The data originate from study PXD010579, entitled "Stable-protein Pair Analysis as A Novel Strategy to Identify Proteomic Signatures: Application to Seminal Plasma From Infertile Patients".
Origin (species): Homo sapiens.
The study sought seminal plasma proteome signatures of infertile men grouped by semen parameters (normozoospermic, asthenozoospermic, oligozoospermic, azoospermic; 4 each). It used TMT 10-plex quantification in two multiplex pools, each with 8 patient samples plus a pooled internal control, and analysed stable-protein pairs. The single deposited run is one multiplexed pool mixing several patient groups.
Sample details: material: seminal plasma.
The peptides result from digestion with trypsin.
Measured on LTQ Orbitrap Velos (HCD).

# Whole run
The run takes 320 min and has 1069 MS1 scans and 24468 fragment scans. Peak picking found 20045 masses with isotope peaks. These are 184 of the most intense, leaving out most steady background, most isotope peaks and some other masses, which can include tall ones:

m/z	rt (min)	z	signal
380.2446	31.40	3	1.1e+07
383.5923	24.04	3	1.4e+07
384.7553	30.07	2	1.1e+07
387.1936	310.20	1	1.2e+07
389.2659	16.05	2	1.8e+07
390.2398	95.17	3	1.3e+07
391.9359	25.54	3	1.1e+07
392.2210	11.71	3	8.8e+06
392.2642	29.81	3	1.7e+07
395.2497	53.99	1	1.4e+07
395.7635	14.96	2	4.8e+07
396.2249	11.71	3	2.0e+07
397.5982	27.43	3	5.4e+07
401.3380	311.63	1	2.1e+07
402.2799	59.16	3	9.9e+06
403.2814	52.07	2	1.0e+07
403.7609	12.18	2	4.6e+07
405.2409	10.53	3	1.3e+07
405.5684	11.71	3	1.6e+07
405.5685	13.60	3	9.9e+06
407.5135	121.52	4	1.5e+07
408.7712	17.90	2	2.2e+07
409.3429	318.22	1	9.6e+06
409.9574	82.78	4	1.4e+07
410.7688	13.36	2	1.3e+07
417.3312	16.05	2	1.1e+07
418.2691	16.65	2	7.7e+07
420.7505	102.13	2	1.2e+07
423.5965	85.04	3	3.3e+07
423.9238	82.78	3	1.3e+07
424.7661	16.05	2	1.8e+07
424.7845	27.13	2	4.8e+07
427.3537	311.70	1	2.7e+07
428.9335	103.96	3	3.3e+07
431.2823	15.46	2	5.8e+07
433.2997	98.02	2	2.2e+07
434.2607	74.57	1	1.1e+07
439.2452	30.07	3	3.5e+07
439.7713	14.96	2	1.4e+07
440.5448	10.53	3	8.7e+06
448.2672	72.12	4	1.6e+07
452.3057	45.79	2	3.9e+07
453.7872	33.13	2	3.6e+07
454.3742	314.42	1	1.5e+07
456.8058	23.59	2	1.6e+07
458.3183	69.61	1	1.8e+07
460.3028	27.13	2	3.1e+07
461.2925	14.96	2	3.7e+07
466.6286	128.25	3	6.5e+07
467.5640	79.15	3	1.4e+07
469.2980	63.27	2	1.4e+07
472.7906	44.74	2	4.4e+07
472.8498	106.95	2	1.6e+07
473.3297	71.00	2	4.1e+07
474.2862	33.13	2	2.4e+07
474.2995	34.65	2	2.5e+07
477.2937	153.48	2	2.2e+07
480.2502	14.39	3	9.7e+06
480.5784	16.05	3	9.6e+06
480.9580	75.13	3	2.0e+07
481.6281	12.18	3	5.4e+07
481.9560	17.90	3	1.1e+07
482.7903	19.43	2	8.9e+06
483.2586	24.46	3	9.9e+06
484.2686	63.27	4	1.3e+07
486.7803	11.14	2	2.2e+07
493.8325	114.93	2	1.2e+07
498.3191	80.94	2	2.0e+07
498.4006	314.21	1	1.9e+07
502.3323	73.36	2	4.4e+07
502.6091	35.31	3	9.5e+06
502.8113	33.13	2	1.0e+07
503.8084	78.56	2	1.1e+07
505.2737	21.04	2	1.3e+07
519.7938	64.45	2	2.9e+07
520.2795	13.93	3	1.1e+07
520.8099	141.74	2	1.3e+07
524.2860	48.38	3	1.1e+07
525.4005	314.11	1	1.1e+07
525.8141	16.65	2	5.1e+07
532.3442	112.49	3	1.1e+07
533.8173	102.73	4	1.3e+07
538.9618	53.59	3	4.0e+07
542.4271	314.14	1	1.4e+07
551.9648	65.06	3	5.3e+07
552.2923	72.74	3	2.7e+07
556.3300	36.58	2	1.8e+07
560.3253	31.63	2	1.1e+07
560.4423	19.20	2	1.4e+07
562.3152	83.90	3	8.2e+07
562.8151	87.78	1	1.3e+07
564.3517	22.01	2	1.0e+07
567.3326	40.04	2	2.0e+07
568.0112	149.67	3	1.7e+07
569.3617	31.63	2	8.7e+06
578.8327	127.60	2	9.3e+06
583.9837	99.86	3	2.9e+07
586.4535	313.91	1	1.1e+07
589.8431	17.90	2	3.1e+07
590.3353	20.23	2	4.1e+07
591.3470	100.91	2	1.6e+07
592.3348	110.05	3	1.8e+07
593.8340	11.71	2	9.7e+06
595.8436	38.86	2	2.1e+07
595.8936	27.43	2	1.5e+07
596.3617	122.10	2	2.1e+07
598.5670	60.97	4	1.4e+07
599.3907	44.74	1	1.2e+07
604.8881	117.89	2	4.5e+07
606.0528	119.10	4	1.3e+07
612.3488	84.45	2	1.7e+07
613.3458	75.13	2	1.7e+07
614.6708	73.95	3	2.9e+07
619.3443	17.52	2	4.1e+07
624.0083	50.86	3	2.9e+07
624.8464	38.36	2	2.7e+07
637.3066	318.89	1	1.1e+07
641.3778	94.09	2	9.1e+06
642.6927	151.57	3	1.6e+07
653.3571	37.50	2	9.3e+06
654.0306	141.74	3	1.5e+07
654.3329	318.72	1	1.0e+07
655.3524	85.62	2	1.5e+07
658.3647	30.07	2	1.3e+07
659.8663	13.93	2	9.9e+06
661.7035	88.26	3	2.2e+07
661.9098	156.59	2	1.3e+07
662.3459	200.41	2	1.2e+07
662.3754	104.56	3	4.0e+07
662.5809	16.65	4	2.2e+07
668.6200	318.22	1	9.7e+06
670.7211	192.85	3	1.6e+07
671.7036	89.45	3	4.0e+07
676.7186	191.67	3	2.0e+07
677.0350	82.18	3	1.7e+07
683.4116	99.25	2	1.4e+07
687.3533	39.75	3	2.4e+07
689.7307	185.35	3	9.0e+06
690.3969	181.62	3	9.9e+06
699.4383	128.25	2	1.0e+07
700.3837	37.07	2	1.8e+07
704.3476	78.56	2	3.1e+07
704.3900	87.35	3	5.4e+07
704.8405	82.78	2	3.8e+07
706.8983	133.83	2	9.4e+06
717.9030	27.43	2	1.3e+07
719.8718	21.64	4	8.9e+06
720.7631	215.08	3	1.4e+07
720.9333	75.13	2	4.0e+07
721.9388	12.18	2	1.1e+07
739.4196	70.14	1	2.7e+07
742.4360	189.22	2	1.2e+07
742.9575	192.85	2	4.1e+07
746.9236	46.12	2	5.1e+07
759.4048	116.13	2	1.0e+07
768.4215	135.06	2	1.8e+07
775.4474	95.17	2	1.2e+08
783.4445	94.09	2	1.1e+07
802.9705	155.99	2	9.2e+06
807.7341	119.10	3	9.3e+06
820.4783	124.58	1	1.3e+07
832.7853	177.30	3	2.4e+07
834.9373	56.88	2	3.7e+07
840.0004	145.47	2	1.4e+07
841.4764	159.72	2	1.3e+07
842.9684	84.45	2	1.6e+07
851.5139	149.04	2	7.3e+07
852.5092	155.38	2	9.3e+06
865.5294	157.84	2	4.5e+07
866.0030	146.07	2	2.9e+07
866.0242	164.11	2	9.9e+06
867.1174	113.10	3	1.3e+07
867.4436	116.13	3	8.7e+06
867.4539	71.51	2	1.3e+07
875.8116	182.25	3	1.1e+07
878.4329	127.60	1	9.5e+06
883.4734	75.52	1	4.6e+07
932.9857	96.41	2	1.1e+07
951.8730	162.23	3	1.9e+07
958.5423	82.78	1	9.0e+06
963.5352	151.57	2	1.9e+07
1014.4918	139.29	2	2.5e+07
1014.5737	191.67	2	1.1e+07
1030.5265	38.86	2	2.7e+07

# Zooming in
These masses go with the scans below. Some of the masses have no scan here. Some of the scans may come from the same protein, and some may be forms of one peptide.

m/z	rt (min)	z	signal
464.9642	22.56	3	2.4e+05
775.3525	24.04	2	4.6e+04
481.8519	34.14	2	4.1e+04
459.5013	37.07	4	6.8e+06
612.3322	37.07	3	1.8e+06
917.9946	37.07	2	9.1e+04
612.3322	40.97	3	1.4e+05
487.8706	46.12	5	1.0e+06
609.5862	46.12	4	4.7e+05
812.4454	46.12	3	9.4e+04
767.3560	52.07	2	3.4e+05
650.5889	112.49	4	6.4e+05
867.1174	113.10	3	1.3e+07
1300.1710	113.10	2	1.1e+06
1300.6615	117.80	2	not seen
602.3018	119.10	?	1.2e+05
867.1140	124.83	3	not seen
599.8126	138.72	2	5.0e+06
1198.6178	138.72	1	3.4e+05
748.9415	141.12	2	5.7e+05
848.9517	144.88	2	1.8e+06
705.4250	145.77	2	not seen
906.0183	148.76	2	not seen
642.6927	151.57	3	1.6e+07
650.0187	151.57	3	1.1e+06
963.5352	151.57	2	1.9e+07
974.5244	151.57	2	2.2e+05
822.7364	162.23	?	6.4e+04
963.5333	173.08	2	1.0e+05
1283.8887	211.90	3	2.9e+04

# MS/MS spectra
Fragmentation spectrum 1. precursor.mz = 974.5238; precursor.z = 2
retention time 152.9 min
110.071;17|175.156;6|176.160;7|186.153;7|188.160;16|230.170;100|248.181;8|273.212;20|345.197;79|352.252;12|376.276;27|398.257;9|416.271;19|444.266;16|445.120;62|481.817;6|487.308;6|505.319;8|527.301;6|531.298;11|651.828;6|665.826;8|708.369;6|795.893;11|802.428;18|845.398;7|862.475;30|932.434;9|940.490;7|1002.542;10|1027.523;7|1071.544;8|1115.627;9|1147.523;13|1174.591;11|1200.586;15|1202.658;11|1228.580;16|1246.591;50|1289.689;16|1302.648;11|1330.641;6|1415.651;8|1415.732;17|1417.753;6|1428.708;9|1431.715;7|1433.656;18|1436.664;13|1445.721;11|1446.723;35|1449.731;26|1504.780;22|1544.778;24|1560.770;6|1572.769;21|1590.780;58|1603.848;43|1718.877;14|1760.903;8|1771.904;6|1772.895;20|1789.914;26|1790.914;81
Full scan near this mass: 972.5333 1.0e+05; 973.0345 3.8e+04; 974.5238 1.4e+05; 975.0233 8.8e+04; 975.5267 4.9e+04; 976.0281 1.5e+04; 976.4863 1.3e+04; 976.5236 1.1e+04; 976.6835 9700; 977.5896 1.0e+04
Peaks accounted for:
230.170  whole tag
345.197  b1
376.276  y1
416.271  a2
444.266  b2
527.301  y2
531.298  b3
802.428  y12++
1002.542  y6
1115.627  y7
1202.658  y8
1289.689  y9
1417.753  y10
1504.780  y11
1544.778  a12
1572.769  b12
1603.848  y12
Peptide matches:
1. [TMT6plex]-DVSQSSISFQIEK[TMT6plex] with a sodium ion in place of a proton (+21.982 Da); the site is not settled (fairly high, 90%)

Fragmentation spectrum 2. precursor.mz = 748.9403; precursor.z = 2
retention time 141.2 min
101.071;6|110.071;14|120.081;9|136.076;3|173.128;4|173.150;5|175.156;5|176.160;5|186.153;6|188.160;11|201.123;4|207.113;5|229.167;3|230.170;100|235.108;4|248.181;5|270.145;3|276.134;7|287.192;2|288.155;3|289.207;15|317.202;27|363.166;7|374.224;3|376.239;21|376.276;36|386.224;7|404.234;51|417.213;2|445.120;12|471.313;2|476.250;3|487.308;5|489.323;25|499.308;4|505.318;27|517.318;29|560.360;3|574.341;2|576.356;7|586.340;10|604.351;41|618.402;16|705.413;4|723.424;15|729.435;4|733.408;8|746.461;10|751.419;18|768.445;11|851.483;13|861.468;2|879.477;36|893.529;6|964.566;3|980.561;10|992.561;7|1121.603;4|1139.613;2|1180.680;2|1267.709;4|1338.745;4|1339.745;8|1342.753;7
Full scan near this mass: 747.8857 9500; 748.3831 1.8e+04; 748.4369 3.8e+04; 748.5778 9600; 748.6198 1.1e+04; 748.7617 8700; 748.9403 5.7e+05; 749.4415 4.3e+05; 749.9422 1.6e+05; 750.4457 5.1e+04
Peaks accounted for:
101.071  imm Q
120.081  imm F
173.128  int SI-CO
201.123  int SI
207.113  int SF-CO
230.170  whole tag
235.108  int SF
270.145  int SIS-H2O
276.134  int FQ
288.155  int SIS
289.207  a1
317.202  b1
363.166  int SFQ
376.239  a2
376.276  y1
386.224  b2-H2O
404.234  b2
476.250  int ISFQ
487.308  y2-H2O
489.323  a3
499.308  b3-H2O
505.318  y2
517.318  b3
576.356  a4
586.340  b4-H2O
604.351  b4
618.402  y3
723.424  a5
729.435  y4-NH3
733.408  b5-H2O
746.461  y4
751.419  b5
851.483  a6
861.468  b6-H2O
879.477  b6
893.529  y5
964.566  a7
980.561  y6
992.561  b7
1121.603  b8
1180.680  y8
Peptide matches:
1. [TMT6plex]-SSISFQIEK[TMT6plex] (high, 99%)

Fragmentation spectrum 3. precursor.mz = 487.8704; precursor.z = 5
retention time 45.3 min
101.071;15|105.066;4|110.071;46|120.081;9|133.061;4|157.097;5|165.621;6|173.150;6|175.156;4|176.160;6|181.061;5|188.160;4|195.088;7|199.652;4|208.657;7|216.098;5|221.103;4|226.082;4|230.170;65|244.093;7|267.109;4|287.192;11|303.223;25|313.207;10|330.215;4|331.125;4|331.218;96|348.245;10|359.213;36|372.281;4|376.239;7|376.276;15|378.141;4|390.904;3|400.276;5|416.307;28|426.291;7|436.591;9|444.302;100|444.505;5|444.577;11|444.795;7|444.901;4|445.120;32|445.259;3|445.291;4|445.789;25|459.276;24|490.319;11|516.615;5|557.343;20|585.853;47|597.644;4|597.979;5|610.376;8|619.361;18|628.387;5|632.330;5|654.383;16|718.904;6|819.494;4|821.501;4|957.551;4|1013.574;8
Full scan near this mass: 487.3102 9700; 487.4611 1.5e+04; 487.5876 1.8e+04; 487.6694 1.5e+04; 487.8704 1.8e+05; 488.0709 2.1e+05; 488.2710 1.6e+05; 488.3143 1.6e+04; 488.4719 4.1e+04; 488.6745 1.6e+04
Peaks accounted for:
101.071  imm Q
110.071  imm H
195.088  int HG
216.098  int SQ
230.170  whole tag
244.093  int QD
267.109  int EH
303.223  a1
331.125  int SQD
331.218  b1
376.276  y1
390.904  y6+++
416.307  a2
426.291  b2-H2O
436.591  y7+++
444.302  b2
490.319  y2
557.343  y5++
585.853  y6++
610.376  b4-H2O
619.361  y3
628.387  b4
632.330  y12+++
654.383  y7++
718.904  y8++
Peptide matches:
1. [TMT6plex]-TIPSQDQEHGHK[TMT6plex]ENK[TMT6plex] (high, 99%)

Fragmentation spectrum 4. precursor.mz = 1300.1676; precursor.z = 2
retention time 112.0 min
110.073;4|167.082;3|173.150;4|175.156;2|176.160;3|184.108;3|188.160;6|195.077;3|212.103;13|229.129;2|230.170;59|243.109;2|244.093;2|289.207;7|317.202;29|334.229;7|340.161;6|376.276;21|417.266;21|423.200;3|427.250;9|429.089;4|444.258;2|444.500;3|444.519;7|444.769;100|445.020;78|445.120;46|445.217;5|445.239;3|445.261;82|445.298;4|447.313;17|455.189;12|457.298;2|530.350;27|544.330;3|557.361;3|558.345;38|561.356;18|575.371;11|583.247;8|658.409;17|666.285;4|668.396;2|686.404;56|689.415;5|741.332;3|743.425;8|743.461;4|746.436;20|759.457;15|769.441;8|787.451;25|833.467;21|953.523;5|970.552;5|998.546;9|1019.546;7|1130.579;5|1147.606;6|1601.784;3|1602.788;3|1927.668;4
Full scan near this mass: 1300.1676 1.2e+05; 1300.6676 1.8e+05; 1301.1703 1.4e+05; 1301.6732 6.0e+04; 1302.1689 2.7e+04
Peaks accounted for:
184.108  int PN-CO
212.103  int PN
230.170  whole tag
243.109  int NQ
244.093  int QD
289.207  a1
317.202  b1
340.161  int PNQ
376.276  y1
417.266  a2
423.200  int PNPN
427.250  b2-H2O
445.261  b2
447.313  y2
455.189  int PNQD
530.350  a3
544.330  y3-NH3
558.345  b3
561.356  y3
583.247  int PNQDQ
658.409  a4
666.285  int PNPNQD
668.396  b4-H2O
686.404  b4
689.415  y4
746.436  y5
759.457  a5
769.441  b5-H2O
787.451  b5
833.467  y6
970.552  a7
998.546  b7
1019.546  y7
1130.579  y8-NH3
1147.606  y8
1601.784  y12
1602.788  y12 iso1
Peptide matches:
1. [TMT6plex]-SQIQTPNPNQDQWSGQNAK[TMT6plex] (high, 99%)

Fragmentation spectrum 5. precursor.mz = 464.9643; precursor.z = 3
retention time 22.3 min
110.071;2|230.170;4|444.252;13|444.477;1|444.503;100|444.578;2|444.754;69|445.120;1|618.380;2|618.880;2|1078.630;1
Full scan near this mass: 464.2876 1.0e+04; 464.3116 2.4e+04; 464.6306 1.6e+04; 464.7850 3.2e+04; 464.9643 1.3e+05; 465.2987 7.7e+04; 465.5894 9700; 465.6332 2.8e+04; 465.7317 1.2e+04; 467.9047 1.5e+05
Peaks accounted for:
230.170  whole tag
Peptide matches:
1. [TMT6plex]-GGK[TMT6plex]STQK[TMT6plex] (low, 60%)

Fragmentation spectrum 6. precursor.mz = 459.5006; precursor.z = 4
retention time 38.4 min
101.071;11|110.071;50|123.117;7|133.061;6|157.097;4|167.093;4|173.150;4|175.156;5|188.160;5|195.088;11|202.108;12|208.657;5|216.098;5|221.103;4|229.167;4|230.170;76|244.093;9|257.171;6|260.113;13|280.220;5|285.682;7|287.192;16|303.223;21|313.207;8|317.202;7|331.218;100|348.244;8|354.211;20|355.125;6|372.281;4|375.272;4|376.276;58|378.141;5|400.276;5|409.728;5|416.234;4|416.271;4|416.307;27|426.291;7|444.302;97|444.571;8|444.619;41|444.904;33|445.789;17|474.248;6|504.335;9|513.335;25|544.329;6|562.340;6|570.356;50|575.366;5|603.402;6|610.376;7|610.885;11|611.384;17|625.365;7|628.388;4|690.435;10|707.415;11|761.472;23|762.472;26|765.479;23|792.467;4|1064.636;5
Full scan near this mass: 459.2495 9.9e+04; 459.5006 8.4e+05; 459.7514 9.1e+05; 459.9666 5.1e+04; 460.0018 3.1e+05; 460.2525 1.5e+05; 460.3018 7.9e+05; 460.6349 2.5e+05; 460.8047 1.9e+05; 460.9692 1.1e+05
Relative to scan 3, this peptide measures about 600.34 Da lighter. Shared peaks include scan 3's b1, b2, b4 and y1. Moved by the same mass, divided by the ion's charge: scan 3's y5++ to 257.171 (y2++ here), y6++ to 285.682 (y3++ here), y7++ to 354.211 (y4++ here).
Peaks accounted for:
101.071  imm Q
110.071  imm H
167.093  int HG-CO
195.088  int HG
216.098  int SQ
230.170  whole tag
244.093  int QD
257.171  y2++
285.682  y3++
303.223  a1
331.218  b1
354.211  y4++
376.276  y1
409.728  y5-H2O++
416.307  a2
426.291  b2-H2O
444.302  b2
474.248  y6-NH3++
513.335  y2
570.356  y3
610.376  b4-H2O
628.388  b4
707.415  y4
Peptide matches:
1. [TMT6plex]-TIPSQDQEHGHK[TMT6plex] (high, 99%)

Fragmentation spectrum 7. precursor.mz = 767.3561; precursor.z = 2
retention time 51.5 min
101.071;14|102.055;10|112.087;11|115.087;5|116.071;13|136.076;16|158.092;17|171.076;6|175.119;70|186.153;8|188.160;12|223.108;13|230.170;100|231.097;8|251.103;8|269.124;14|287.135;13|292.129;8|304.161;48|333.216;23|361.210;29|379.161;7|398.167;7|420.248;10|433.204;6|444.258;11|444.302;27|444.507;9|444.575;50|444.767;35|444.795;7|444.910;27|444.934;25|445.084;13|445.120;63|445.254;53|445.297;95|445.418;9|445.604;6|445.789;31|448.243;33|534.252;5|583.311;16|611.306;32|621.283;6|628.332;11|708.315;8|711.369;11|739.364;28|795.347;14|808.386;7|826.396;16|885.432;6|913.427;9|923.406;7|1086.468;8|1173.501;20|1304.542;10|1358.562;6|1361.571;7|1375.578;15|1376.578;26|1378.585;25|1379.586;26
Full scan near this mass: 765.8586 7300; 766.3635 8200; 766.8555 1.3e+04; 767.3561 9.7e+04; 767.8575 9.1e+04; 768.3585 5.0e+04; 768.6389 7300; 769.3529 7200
Peaks accounted for:
101.071  imm Q
102.055  imm E
112.087  imm R-NH3
136.076  imm Y
158.092  y1-NH3
175.119  y1
230.170  whole tag
287.135  y2-NH3
304.161  y2
333.216  a1
361.210  b1
379.161  int SYQ
420.248  a2
433.204  y3
448.243  b2
534.252  y4
583.311  a3
611.306  b3
621.283  y5
708.315  y6
711.369  a4
739.364  b4
795.347  y7
808.386  b5-H2O
826.396  b5
885.432  a6
913.427  b6
923.406  y8
1086.468  y9
1173.501  y10
Peptide matches:
1. [TMT6plex]-MSYQSSSTEER (high, 99%)

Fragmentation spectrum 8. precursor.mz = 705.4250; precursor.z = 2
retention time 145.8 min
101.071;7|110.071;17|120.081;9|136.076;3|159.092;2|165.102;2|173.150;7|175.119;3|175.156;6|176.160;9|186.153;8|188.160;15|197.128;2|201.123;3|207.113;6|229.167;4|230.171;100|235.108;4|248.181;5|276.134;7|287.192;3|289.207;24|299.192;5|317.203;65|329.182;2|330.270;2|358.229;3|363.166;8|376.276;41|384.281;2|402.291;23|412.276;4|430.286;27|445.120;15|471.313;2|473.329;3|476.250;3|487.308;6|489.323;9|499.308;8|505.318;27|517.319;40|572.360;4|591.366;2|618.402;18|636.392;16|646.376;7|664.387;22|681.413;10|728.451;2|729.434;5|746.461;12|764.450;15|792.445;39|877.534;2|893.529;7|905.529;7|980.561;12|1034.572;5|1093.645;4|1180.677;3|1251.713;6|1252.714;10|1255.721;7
Compared with scan 2, the neutral mass is about 87.03 Da lighter. Recurring here: that scan's b1, y1, y2, y3, y4, y5 and y6. Shifted by that mass: scan 2's b3 to 430.286 (b2 here), b4 to 517.319 (b3 here), b5 to 664.387 (b4 here), b6 to 792.445 (b5 here), b7 to 905.529 (b6 here).
Peaks accounted for:
101.071  imm Q
120.081  imm F
201.123  int IS
207.113  int SF-CO
230.171  whole tag
235.108  int SF
276.134  int FQ
289.207  a1
317.203  b1
363.166  int SFQ
376.276  y1
402.291  a2
412.276  b2-H2O
430.286  b2
476.250  int ISFQ
487.308  y2-H2O
489.323  a3
499.308  b3-H2O
505.318  y2
517.319  b3
618.402  y3
636.392  a4
646.376  b4-H2O
664.387  b4
728.451  y4-H2O
729.434  y4-NH3
746.461  y4
764.450  a5
792.445  b5
877.534  a6
893.529  y5
905.529  b6
980.561  y6
1034.572  b7
1093.645  y7
Peptide matches:
1. [TMT6plex]-SISFQIEK[TMT6plex] (high, 99%)

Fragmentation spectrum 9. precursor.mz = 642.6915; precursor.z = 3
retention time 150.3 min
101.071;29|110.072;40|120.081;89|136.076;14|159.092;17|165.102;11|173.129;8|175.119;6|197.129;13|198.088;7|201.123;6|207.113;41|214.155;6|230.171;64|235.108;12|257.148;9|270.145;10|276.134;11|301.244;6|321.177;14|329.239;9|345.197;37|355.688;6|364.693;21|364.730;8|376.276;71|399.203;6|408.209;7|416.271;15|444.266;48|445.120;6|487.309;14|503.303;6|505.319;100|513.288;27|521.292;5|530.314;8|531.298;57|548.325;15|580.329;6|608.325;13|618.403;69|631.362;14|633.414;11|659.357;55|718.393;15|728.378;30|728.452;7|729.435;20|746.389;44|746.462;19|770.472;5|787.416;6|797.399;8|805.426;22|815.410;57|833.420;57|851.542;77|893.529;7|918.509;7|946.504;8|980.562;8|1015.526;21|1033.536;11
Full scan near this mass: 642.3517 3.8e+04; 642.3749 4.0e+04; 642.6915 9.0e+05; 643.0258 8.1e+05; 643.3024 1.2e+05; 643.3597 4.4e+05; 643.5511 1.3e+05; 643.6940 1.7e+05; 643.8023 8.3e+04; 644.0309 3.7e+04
Compared with scan 1, this peptide measures about 21.98 Da lighter. Recurring here: that scan's b1, b2, b3 and y1. Moved by the same mass: that scan's y2 to 505.319, y6 to 980.562.
Peaks accounted for:
101.071  imm Q
120.081  imm F
173.129  int SI-CO
201.123  int SI
207.113  int SF-CO
230.171  whole tag
235.108  int SF
276.134  int FQ
345.197  b1
364.730  y4-H2O++
376.276  y1
416.271  a2
444.266  b2
487.309  y2-H2O
503.303  a3
505.319  y2
513.288  b3-H2O
531.298  b3
618.403  y3
631.362  a4
659.357  b4
718.393  a5
728.378  b5-H2O
728.452  y4-H2O
729.435  y4-NH3
746.389  b5
746.462  y4
805.426  a6
815.410  b6-H2O
833.420  b6
893.529  y5
918.509  a7
946.504  b7
980.562  y6
1015.526  b8-H2O
1033.536  b8
Peptide matches:
1. [TMT6plex]-DVSQSSISFQIEK[TMT6plex] (high, 99%)

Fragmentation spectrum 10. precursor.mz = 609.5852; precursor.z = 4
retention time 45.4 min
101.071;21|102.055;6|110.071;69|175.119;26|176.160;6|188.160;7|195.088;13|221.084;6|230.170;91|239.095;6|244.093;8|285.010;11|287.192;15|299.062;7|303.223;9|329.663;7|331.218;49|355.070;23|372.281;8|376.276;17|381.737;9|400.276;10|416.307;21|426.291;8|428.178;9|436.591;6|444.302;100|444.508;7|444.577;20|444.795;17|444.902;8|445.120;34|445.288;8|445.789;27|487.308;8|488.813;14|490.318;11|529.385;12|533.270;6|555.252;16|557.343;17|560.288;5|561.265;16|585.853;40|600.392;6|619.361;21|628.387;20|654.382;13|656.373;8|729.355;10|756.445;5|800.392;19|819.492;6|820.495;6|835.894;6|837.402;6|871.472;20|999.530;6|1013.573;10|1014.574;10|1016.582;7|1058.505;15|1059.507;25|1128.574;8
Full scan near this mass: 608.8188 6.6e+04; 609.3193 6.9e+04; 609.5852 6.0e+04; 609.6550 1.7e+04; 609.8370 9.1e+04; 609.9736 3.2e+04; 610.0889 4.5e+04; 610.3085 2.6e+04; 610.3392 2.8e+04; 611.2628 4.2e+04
The same neutral mass as scan 3, in a different charge state and at about the same time. The peaks in common include that scan's b4, y1, y2, y3, y5++, y6++, y7++ and y7+++.
Peaks accounted for:
101.071  imm Q
102.055  imm E
110.071  imm H
195.088  int HG
230.170  whole tag
244.093  int QD
303.223  a1
331.218  b1
376.276  y1
416.307  a2
426.291  b2-H2O
428.178  int PSQD
436.591  y7+++
444.302  b2
487.308  int K[TMT6plex]E
488.813  y4++
490.318  y2
557.343  y5++
585.853  y6++
600.392  a4
619.361  y3
628.387  b4
654.382  y7++
756.445  b5
871.472  b6
999.530  b7
1128.574  b8
Peptide matches:
1. [TMT6plex]-TIPSQDQEHGHK[TMT6plex]ENK[TMT6plex] (high, 99%)

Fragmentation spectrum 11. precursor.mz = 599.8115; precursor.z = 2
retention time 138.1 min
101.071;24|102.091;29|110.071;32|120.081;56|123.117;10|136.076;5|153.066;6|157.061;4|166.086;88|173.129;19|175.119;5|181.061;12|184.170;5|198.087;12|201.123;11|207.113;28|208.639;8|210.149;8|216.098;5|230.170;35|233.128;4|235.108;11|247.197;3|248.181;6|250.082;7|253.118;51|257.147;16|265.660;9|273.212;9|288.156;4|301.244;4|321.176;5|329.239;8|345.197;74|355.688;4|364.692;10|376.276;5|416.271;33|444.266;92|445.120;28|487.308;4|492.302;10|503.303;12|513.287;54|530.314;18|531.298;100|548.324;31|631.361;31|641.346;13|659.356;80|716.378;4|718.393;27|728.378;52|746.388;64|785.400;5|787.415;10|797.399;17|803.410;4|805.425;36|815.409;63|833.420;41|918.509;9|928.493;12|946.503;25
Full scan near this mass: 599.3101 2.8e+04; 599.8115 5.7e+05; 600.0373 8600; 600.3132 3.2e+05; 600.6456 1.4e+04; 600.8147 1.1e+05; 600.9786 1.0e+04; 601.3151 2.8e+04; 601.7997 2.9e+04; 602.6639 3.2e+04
Compared with scan 9, this peptide measures about 727.44 Da lighter. Recurring here: scan 9's b1, b2, b3, b4, b5, b6 and b7. Moved by the same mass: scan 9's y5 to 166.086 (y1 here), y6 to 253.118 (y2 here).
Peaks accounted for:
101.071  imm Q
120.081  imm F
166.086  y1
173.129  int SI-CO
198.087  int SQ-H2O
201.123  int SI
216.098  int SQ
230.170  whole tag
235.108  y2-H2O
253.118  y2
288.156  int SSI
345.197  b1
416.271  a2
444.266  b2
503.303  a3
513.287  b3-H2O
531.298  b3
631.361  a4
641.346  b4-H2O
659.356  b4
718.393  a5
728.378  b5-H2O
746.388  b5
805.425  a6
815.409  b6-H2O
833.420  b6
918.509  a7
928.493  b7-H2O
946.503  b7
Peptide matches:
1. [TMT6plex]-DVSQSSISF (high, 99%)

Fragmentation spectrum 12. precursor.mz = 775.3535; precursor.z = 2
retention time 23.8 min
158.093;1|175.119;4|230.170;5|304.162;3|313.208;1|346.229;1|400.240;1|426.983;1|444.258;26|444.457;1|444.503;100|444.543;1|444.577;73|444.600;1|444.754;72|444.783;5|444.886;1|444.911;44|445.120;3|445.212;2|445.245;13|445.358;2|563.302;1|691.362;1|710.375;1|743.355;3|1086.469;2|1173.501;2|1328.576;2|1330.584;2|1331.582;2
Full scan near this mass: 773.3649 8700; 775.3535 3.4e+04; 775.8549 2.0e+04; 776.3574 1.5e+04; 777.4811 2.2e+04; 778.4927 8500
Against scan 7, the neutral mass is about 15.99 Da heavier. Shared peaks include scan 7's y1, y2, y9 and y10.
Peaks accounted for:
158.093  y1-NH3
175.119  y1
230.170  whole tag
304.162  y2
400.240  b2-CH4SO
563.302  b3-CH4SO
691.362  b4-CH4SO
743.355  p-CH4SO++
1086.469  y9
1173.501  y10
Peptide matches:
1. [TMT6plex]-M[Oxidation]SYQSSSTEER (fairly high, 90%)

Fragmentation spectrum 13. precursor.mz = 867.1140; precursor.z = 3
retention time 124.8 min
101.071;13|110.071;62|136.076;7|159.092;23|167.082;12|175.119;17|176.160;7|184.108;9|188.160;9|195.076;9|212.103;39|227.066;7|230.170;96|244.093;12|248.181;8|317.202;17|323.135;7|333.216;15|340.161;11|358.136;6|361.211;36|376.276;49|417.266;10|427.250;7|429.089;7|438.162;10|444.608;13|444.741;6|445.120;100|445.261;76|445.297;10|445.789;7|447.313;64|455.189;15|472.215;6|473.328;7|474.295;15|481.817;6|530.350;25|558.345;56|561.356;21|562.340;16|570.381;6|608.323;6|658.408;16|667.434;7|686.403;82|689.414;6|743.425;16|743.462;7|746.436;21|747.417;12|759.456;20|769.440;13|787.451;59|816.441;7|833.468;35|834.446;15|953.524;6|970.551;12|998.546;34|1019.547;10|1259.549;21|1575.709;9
The same neutral mass as scan 4, at another charge, but 13 min later. Shared peaks include that scan's b7, y1, y2, y3, y4, y5, y6 and y7.
Peaks accounted for:
101.071  imm Q
159.092  imm W
184.108  int PN-CO
212.103  int PN
230.170  whole tag
244.093  int QD
317.202  b1
340.161  int PNQ
358.136  int NQD
376.276  y1
417.266  a2
427.250  b2-H2O
445.261  b2
447.313  y2
455.189  int PNQD
530.350  a3
558.345  b3
561.356  y3
658.408  a4
686.403  b4
689.414  y4
746.436  y5
759.456  a5
769.440  b5-H2O
787.451  b5
816.441  y6-NH3
833.468  y6
970.551  a7
998.546  b7
1019.547  y7
Peptide matches:
1. [TMT6plex]-SQIQTPNPNQDQWSGQNAK[TMT6plex] (high, 99%)

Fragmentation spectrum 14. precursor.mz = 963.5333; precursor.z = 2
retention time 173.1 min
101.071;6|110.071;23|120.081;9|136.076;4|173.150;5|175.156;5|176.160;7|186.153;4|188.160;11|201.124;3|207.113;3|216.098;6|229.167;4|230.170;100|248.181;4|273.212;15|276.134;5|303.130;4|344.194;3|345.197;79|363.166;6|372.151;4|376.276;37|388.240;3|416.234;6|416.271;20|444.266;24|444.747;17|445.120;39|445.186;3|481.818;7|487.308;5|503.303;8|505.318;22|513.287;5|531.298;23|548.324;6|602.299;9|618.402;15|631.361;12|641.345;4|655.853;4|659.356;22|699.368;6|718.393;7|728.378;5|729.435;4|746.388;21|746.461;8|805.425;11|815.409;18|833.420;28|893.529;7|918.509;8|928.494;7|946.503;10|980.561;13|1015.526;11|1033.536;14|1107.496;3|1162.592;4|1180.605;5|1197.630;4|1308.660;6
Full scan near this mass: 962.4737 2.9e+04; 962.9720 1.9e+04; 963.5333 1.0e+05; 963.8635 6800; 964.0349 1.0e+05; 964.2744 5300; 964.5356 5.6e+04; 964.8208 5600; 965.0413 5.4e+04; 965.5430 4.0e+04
The same neutral mass as scan 9, in a different charge state, but 23 min later. The peaks in common include that scan's b7, b8, y1, y2, y3, y4, y5 and y6.
Peaks accounted for:
101.071  imm Q
120.081  imm F
201.124  int SI
216.098  int SQ
230.170  whole tag
276.134  int FQ
303.130  int SQS
345.197  b1
363.166  int SFQ
376.276  y1
416.271  a2
444.266  b2
487.308  y2-H2O
503.303  a3
505.318  y2
513.287  b3-H2O
531.298  b3
618.402  y3
631.361  a4
641.345  b4-H2O
659.356  b4
718.393  a5
728.378  b5-H2O
729.435  y4-NH3
746.388  b5
746.461  y4
805.425  a6
815.409  b6-H2O
833.420  b6
893.529  y5
918.509  a7
928.494  b7-H2O
946.503  b7
980.561  y6
1015.526  b8-H2O
1033.536  b8
1162.592  b9-H2O
1180.605  b9
1308.660  b10
Peptide matches:
1. [TMT6plex]-DVSQSSISFQIEK[TMT6plex] (high, 99%)

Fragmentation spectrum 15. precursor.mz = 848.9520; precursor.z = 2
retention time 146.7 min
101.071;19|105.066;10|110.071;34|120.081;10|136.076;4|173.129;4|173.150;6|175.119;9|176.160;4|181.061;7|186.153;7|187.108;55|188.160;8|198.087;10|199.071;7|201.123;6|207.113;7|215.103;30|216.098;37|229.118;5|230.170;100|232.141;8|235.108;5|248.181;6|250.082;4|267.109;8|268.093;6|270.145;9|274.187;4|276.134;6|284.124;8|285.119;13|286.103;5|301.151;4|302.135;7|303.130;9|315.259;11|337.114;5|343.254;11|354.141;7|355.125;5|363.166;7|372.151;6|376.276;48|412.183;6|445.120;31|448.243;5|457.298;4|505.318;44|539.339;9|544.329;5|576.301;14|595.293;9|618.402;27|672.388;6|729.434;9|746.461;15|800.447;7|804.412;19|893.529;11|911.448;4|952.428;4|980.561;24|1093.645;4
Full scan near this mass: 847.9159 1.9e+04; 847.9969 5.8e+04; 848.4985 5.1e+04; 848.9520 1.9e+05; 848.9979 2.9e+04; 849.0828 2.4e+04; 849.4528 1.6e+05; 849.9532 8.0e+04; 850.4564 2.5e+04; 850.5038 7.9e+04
Compared with scan 14, the neutral mass is about 229.16 Da lighter. The peaks in common include that scan's y1, y2, y3, y4, y5 and y6. Moved by the same mass: that scan's b2 to 215.103, b3 to 302.135.
Peaks accounted for:
101.071  imm Q
120.081  imm F
187.108  a2
215.103  b2
230.170  whole tag
284.124  b3-H2O
285.119  int SQS-H2O
302.135  b3
303.130  int SQS
363.166  int SFQ
376.276  y1
412.183  b4-H2O
505.318  y2
618.402  y3
729.434  y4-NH3
746.461  y4
893.529  y5
980.561  y6
1093.645  y7
Peptide matches:
1. DVSQSSISFQIEK[TMT6plex] (high, 99%)

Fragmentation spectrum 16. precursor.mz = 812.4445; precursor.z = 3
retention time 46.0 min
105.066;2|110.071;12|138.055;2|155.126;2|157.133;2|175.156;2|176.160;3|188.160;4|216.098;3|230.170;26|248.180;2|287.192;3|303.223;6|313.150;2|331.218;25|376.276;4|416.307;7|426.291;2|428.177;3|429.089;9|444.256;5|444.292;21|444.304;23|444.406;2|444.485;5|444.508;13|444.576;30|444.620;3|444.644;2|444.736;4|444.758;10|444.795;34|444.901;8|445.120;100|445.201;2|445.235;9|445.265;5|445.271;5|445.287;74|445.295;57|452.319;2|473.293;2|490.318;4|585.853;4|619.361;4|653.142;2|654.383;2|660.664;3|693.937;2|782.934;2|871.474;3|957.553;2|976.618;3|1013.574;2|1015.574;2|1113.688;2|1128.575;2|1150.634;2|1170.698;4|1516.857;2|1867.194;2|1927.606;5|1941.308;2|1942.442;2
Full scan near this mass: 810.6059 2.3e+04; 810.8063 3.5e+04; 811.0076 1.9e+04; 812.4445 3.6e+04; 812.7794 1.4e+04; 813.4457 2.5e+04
Same neutral mass as scan 10, in a different charge state. Shared peaks include that scan's b2, b6, b8, y1, y2, y3, y6++ and y7++.
Peaks accounted for:
110.071  imm H
230.170  whole tag
303.223  a1
331.218  b1
376.276  y1
416.307  a2
426.291  b2-H2O
444.304  b2
473.293  y2-NH3
490.318  y2
585.853  y6++
619.361  y3
654.383  y7++
782.934  y9++
871.474  b6
976.618  y4
1128.575  b8
1170.698  y6
Peptide matches:
1. [TMT6plex]-TIPSQDQEHGHK[TMT6plex]ENK[TMT6plex] (high, 99%)

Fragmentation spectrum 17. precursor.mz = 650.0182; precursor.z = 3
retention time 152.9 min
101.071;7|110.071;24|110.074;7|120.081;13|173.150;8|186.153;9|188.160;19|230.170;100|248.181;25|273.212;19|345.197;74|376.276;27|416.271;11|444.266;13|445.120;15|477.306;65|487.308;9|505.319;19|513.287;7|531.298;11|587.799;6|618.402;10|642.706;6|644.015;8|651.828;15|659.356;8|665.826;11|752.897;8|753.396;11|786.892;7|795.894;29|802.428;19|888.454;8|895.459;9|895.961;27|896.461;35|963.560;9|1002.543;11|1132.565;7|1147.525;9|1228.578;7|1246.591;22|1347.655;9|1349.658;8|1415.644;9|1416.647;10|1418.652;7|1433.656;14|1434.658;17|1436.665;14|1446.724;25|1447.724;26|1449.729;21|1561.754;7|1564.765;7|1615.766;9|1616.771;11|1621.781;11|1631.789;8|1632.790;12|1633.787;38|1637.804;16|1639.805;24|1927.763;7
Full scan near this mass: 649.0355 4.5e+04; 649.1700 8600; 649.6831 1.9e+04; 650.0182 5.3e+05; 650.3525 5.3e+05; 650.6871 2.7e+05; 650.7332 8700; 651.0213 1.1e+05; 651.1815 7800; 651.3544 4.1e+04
The same neutral mass and time as scan 1, whose b2, b3, y6 and y12++ recur. So it is probably the same peptide, although on its own this scan gives no match.
Peaks accounted for: no ion series assigned
Peptide matches: no peptide assigned

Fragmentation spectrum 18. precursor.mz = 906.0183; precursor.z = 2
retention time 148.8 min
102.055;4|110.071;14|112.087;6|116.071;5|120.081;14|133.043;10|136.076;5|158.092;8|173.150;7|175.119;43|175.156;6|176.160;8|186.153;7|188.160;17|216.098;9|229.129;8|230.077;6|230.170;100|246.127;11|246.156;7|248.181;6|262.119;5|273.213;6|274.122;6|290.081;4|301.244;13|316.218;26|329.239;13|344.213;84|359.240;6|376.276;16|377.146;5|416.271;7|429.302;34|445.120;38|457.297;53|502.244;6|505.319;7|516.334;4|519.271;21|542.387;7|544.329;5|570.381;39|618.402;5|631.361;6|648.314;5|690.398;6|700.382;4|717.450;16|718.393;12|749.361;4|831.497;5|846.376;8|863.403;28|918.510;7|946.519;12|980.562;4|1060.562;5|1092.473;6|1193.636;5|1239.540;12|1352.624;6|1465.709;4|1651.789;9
Relative to scan 15, this peptide measures about 114.13 Da heavier. The peaks in common include scan 15's y1, y2, y3 and y6. Moved by the same mass: scan 15's b2 to 329.239 (b1 here), b3 to 416.271 (b2 here).
Peaks accounted for:
102.055  imm E
120.081  imm F
230.170  whole tag
301.244  a1
329.239  b1
376.276  y1
416.271  b2
505.319  y2
516.334  a3
544.329  b3
618.402  y3
631.361  b4
690.398  a5
700.382  b5-H2O
718.393  b5
918.510  b7
980.562  y6
1193.636  b9
Peptide matches:
1. [TMT6plex]-VSQSSISFQIEK[TMT6plex] (fairly high, 90%)

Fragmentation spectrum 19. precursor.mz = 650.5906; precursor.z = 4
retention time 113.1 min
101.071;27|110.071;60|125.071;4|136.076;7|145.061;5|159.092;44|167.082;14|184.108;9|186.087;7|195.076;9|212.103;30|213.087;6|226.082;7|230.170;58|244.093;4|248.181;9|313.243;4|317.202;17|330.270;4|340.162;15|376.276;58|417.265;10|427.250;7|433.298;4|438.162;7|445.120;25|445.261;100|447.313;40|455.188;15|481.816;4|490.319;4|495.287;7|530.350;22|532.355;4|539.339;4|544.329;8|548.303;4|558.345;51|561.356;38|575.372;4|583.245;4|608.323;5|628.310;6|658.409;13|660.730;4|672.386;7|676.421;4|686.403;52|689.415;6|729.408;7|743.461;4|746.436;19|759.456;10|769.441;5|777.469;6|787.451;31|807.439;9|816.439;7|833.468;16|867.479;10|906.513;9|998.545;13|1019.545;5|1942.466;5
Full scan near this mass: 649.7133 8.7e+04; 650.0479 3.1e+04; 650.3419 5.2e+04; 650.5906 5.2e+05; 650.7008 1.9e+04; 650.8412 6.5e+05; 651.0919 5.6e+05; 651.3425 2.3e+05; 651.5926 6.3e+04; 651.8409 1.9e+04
The same neutral mass as scan 4, in a different charge state. Shared peaks include that scan's b7, y1, y2, y3, y4, y5, y6 and y7.
Peaks accounted for:
101.071  imm Q
145.061  int SG
159.092  imm W
184.108  int PN-CO
186.087  int GQ
212.103  int PN
230.170  whole tag
244.093  int QD
317.202  b1
340.162  int PNQ
376.276  y1
417.265  a2
427.250  b2-H2O
445.261  b2
447.313  y2
455.188  int PNQD
530.350  a3
544.329  y3-NH3
558.345  b3
561.356  y3
583.245  int PNQDQ
658.409  a4
672.386  y4-NH3
686.403  b4
689.415  y4
729.408  y5-NH3
746.436  y5
759.456  a5
769.441  b5-H2O
787.451  b5
816.439  y6-NH3
833.468  y6
867.479  b6-NH3
998.545  b7
1019.545  y7
Peptide matches:
1. [TMT6plex]-SQIQTPNPNQDQWSGQNAK[TMT6plex] (fairly high, 90%)

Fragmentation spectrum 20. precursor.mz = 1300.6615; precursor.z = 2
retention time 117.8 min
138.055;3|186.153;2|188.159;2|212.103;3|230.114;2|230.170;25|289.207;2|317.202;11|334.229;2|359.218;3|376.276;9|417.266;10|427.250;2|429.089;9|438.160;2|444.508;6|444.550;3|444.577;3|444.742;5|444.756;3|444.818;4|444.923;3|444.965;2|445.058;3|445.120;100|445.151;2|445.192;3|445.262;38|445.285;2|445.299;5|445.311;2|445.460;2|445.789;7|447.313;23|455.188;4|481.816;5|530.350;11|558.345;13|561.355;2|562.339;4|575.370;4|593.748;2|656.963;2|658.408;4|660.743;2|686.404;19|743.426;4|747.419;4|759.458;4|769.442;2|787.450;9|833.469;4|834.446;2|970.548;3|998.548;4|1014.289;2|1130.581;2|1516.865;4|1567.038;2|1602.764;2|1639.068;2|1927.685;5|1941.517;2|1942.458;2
Against scan 19, the neutral mass is about 0.98 Da heavier. Shared peaks include that scan's b1, b2, b3, b4, b5, b7, y1 and y2. Shifted by that mass: that scan's y3 to 562.339, y5 to 747.419, y6 to 834.446.
Peaks accounted for:
230.170  whole tag
289.207  a1
317.202  b1
376.276  y1
417.266  a2
427.250  b2-H2O
445.262  b2
447.313  y2
455.188  int PNQD
530.350  a3
558.345  b3
562.339  y3
658.408  a4
686.404  b4
747.419  y5
759.458  a5
769.442  b5-H2O
787.450  b5
834.446  y6
970.548  a7
998.548  b7
1130.581  y8-H2O
1602.764  y12
Peptide matches:
1. [TMT6plex]-SQIQTPNPNQDQWSGQN[Deamidated]AK[TMT6plex] (fairly high, 90%)

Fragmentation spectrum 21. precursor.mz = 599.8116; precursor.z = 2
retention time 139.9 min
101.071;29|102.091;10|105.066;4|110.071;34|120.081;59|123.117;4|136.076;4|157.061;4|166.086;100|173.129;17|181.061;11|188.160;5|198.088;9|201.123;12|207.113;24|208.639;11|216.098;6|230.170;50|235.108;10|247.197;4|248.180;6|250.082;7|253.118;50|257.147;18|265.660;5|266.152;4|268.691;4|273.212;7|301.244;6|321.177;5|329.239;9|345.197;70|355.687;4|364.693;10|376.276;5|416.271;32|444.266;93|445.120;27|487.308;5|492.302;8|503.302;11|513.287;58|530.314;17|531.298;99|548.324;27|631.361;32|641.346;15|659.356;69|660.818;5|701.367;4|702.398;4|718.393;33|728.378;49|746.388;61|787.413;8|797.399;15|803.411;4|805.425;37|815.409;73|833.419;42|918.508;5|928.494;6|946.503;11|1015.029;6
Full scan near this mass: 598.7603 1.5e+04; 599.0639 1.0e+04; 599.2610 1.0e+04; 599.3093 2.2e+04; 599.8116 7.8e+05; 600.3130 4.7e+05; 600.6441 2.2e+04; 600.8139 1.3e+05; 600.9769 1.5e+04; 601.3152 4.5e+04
Same precursor as scan 11, but 2 min later. Recurring here: scan 11's b2, b3, b4, b5, b6, b7, y1 and y2.
Peaks accounted for:
101.071  imm Q
120.081  imm F
166.086  y1
173.129  int SI-CO
198.088  int SQ-H2O
201.123  int SI
216.098  int SQ
230.170  whole tag
235.108  y2-H2O
253.118  y2
345.197  b1
416.271  a2
444.266  b2
503.302  a3
513.287  b3-H2O
531.298  b3
631.361  a4
641.346  b4-H2O
659.356  b4
718.393  a5
728.378  b5-H2O
746.388  b5
805.425  a6
815.409  b6-H2O
833.419  b6
918.508  a7
928.494  b7-H2O
946.503  b7
Peptide matches:
1. [TMT6plex]-DVSQSSISF (high, 99%)

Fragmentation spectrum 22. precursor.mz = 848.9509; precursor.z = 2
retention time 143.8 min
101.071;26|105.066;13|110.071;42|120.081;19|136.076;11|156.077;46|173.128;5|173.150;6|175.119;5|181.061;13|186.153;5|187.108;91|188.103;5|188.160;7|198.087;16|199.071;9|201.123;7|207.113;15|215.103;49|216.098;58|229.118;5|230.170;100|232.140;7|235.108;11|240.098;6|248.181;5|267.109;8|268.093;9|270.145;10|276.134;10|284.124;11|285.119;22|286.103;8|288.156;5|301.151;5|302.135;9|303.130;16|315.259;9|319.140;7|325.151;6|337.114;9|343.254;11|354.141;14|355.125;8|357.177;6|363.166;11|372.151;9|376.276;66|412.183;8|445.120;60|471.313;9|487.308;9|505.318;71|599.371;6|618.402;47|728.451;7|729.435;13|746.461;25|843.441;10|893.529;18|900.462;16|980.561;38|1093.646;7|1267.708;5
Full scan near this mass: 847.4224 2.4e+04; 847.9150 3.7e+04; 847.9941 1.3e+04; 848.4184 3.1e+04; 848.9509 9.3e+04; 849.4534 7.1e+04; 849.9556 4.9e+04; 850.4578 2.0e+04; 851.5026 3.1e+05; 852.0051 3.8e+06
Same precursor as scan 15, but 3 min earlier. The peaks in common include that scan's b3, y1, y2, y3, y4, y5, y6 and y7.
Peaks accounted for:
101.071  imm Q
120.081  imm F
173.128  int SI-CO
187.108  a2
188.103  int SQ-CO
198.087  int SQ-H2O
201.123  int SI
207.113  int SF-CO
215.103  b2
216.098  int SQ
230.170  whole tag
235.108  int SF
270.145  int SSI-H2O
276.134  int FQ
284.124  b3-H2O
285.119  int SQS-H2O
288.156  int SSI
302.135  b3
303.130  int SQS
363.166  int SFQ
376.276  y1
412.183  b4-H2O
487.308  y2-H2O
505.318  y2
618.402  y3
728.451  y4-H2O
729.435  y4-NH3
746.461  y4
893.529  y5
980.561  y6
1093.646  y7
1267.708  y9
Peptide matches:
1. DVSQSSISFQIEK[TMT6plex] (high, 99%)

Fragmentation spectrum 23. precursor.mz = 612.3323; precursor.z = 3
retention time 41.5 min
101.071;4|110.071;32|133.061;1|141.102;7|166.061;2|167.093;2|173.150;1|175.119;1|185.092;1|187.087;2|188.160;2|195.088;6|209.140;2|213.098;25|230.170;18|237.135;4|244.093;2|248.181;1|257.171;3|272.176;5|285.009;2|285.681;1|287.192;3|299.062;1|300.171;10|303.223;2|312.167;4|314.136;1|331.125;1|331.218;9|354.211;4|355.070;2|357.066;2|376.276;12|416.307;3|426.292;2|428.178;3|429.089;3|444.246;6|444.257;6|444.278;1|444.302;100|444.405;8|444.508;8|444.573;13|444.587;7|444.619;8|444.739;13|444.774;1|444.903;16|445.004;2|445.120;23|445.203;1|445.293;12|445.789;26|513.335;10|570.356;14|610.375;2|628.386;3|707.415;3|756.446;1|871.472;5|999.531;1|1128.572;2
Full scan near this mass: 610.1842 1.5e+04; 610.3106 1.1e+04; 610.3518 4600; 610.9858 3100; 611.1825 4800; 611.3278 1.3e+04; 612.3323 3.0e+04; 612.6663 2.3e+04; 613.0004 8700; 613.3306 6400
Same neutral mass as scan 6, in a different charge state, but 3 min later. Shared peaks include that scan's b4, y1, y2, y2++, y3, y3++, y4 and y4++.
Peaks accounted for:
101.071  imm Q
110.071  imm H
167.093  int HG-CO
185.092  int PS
195.088  int HG
230.170  whole tag
244.093  int QD
257.171  y2++
285.681  y3++
303.223  a1
331.125  int SQD
331.218  b1
354.211  y4++
376.276  y1
416.307  a2
426.292  b2-H2O
428.178  int PSQD
444.302  b2
513.335  y2
570.356  y3
610.375  b4-H2O
628.386  b4
707.415  y4
756.446  b5
871.472  b6
999.531  b7
1128.572  b8
Peptide matches:
1. [TMT6plex]-TIPSQDQEHGHK[TMT6plex] (high, 99%)

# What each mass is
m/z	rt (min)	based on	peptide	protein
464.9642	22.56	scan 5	[TMT6plex]-GGK[TMT6plex]STQK[TMT6plex] (uncertain)	SEMG2, if the peptide is right
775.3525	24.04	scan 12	[TMT6plex]-M[Oxidation]SYQSSSTEER	SEMG2
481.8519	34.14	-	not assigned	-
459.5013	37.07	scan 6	[TMT6plex]-TIPSQDQEHGHK[TMT6plex]	SEMG2
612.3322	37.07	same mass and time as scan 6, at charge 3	[TMT6plex]-TIPSQDQEHGHK[TMT6plex]	SEMG2
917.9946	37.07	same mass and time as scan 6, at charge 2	[TMT6plex]-TIPSQDQEHGHK[TMT6plex]	SEMG2
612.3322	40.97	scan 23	[TMT6plex]-TIPSQDQEHGHK[TMT6plex]	SEMG2
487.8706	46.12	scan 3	[TMT6plex]-TIPSQDQEHGHK[TMT6plex]ENK[TMT6plex]	SEMG2
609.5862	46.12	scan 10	[TMT6plex]-TIPSQDQEHGHK[TMT6plex]ENK[TMT6plex]	SEMG2
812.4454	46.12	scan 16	[TMT6plex]-TIPSQDQEHGHK[TMT6plex]ENK[TMT6plex]	SEMG2
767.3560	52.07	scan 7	[TMT6plex]-MSYQSSSTEER	SEMG2
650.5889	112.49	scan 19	[TMT6plex]-SQIQTPNPNQDQWSGQNAK[TMT6plex]	SEMG2
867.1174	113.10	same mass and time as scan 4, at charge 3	[TMT6plex]-SQIQTPNPNQDQWSGQNAK[TMT6plex]	SEMG2
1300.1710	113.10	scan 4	[TMT6plex]-SQIQTPNPNQDQWSGQNAK[TMT6plex]	SEMG2
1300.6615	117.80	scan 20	[TMT6plex]-SQIQTPNPNQDQWSGQN[Deamidated]AK[TMT6plex]	SEMG2
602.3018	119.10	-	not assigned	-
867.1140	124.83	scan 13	[TMT6plex]-SQIQTPNPNQDQWSGQNAK[TMT6plex]	SEMG2
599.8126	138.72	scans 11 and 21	[TMT6plex]-DVSQSSISF	SEMG2
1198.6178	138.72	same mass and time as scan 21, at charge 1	[TMT6plex]-DVSQSSISF	SEMG2
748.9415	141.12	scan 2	[TMT6plex]-SSISFQIEK[TMT6plex]	SEMG2
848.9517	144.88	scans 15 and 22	DVSQSSISFQIEK[TMT6plex]	SEMG2
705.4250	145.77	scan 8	[TMT6plex]-SISFQIEK[TMT6plex]	SEMG2
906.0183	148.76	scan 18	[TMT6plex]-VSQSSISFQIEK[TMT6plex]	SEMG2
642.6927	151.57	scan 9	[TMT6plex]-DVSQSSISFQIEK[TMT6plex]	SEMG2
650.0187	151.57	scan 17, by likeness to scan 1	[TMT6plex]-DVSQSSISFQIEK[TMT6plex], carrying a sodium ion in place of a proton (+21.982 Da) at an undetermined site	SEMG2
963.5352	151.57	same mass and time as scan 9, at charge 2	[TMT6plex]-DVSQSSISFQIEK[TMT6plex]	SEMG2
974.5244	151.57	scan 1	[TMT6plex]-DVSQSSISFQIEK[TMT6plex] with a sodium ion in place of a proton (+21.982 Da); the site is not settled	SEMG2
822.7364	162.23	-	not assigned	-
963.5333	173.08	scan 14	[TMT6plex]-DVSQSSISFQIEK[TMT6plex]	SEMG2
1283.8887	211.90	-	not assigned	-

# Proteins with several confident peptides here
- Scans 1, 2, 3, 4, 6, 7, 8, 9, 10, 11, 12, 13, 14, 15, 16, 18, 19, 20, 21, 22 and 23: 9 peptides of Semenogelin-2 (SEMG2, Q02383). These scans cover residues 451-476, 488-500 and 506-524 of its 582 residues. Scan 5 may belong here too.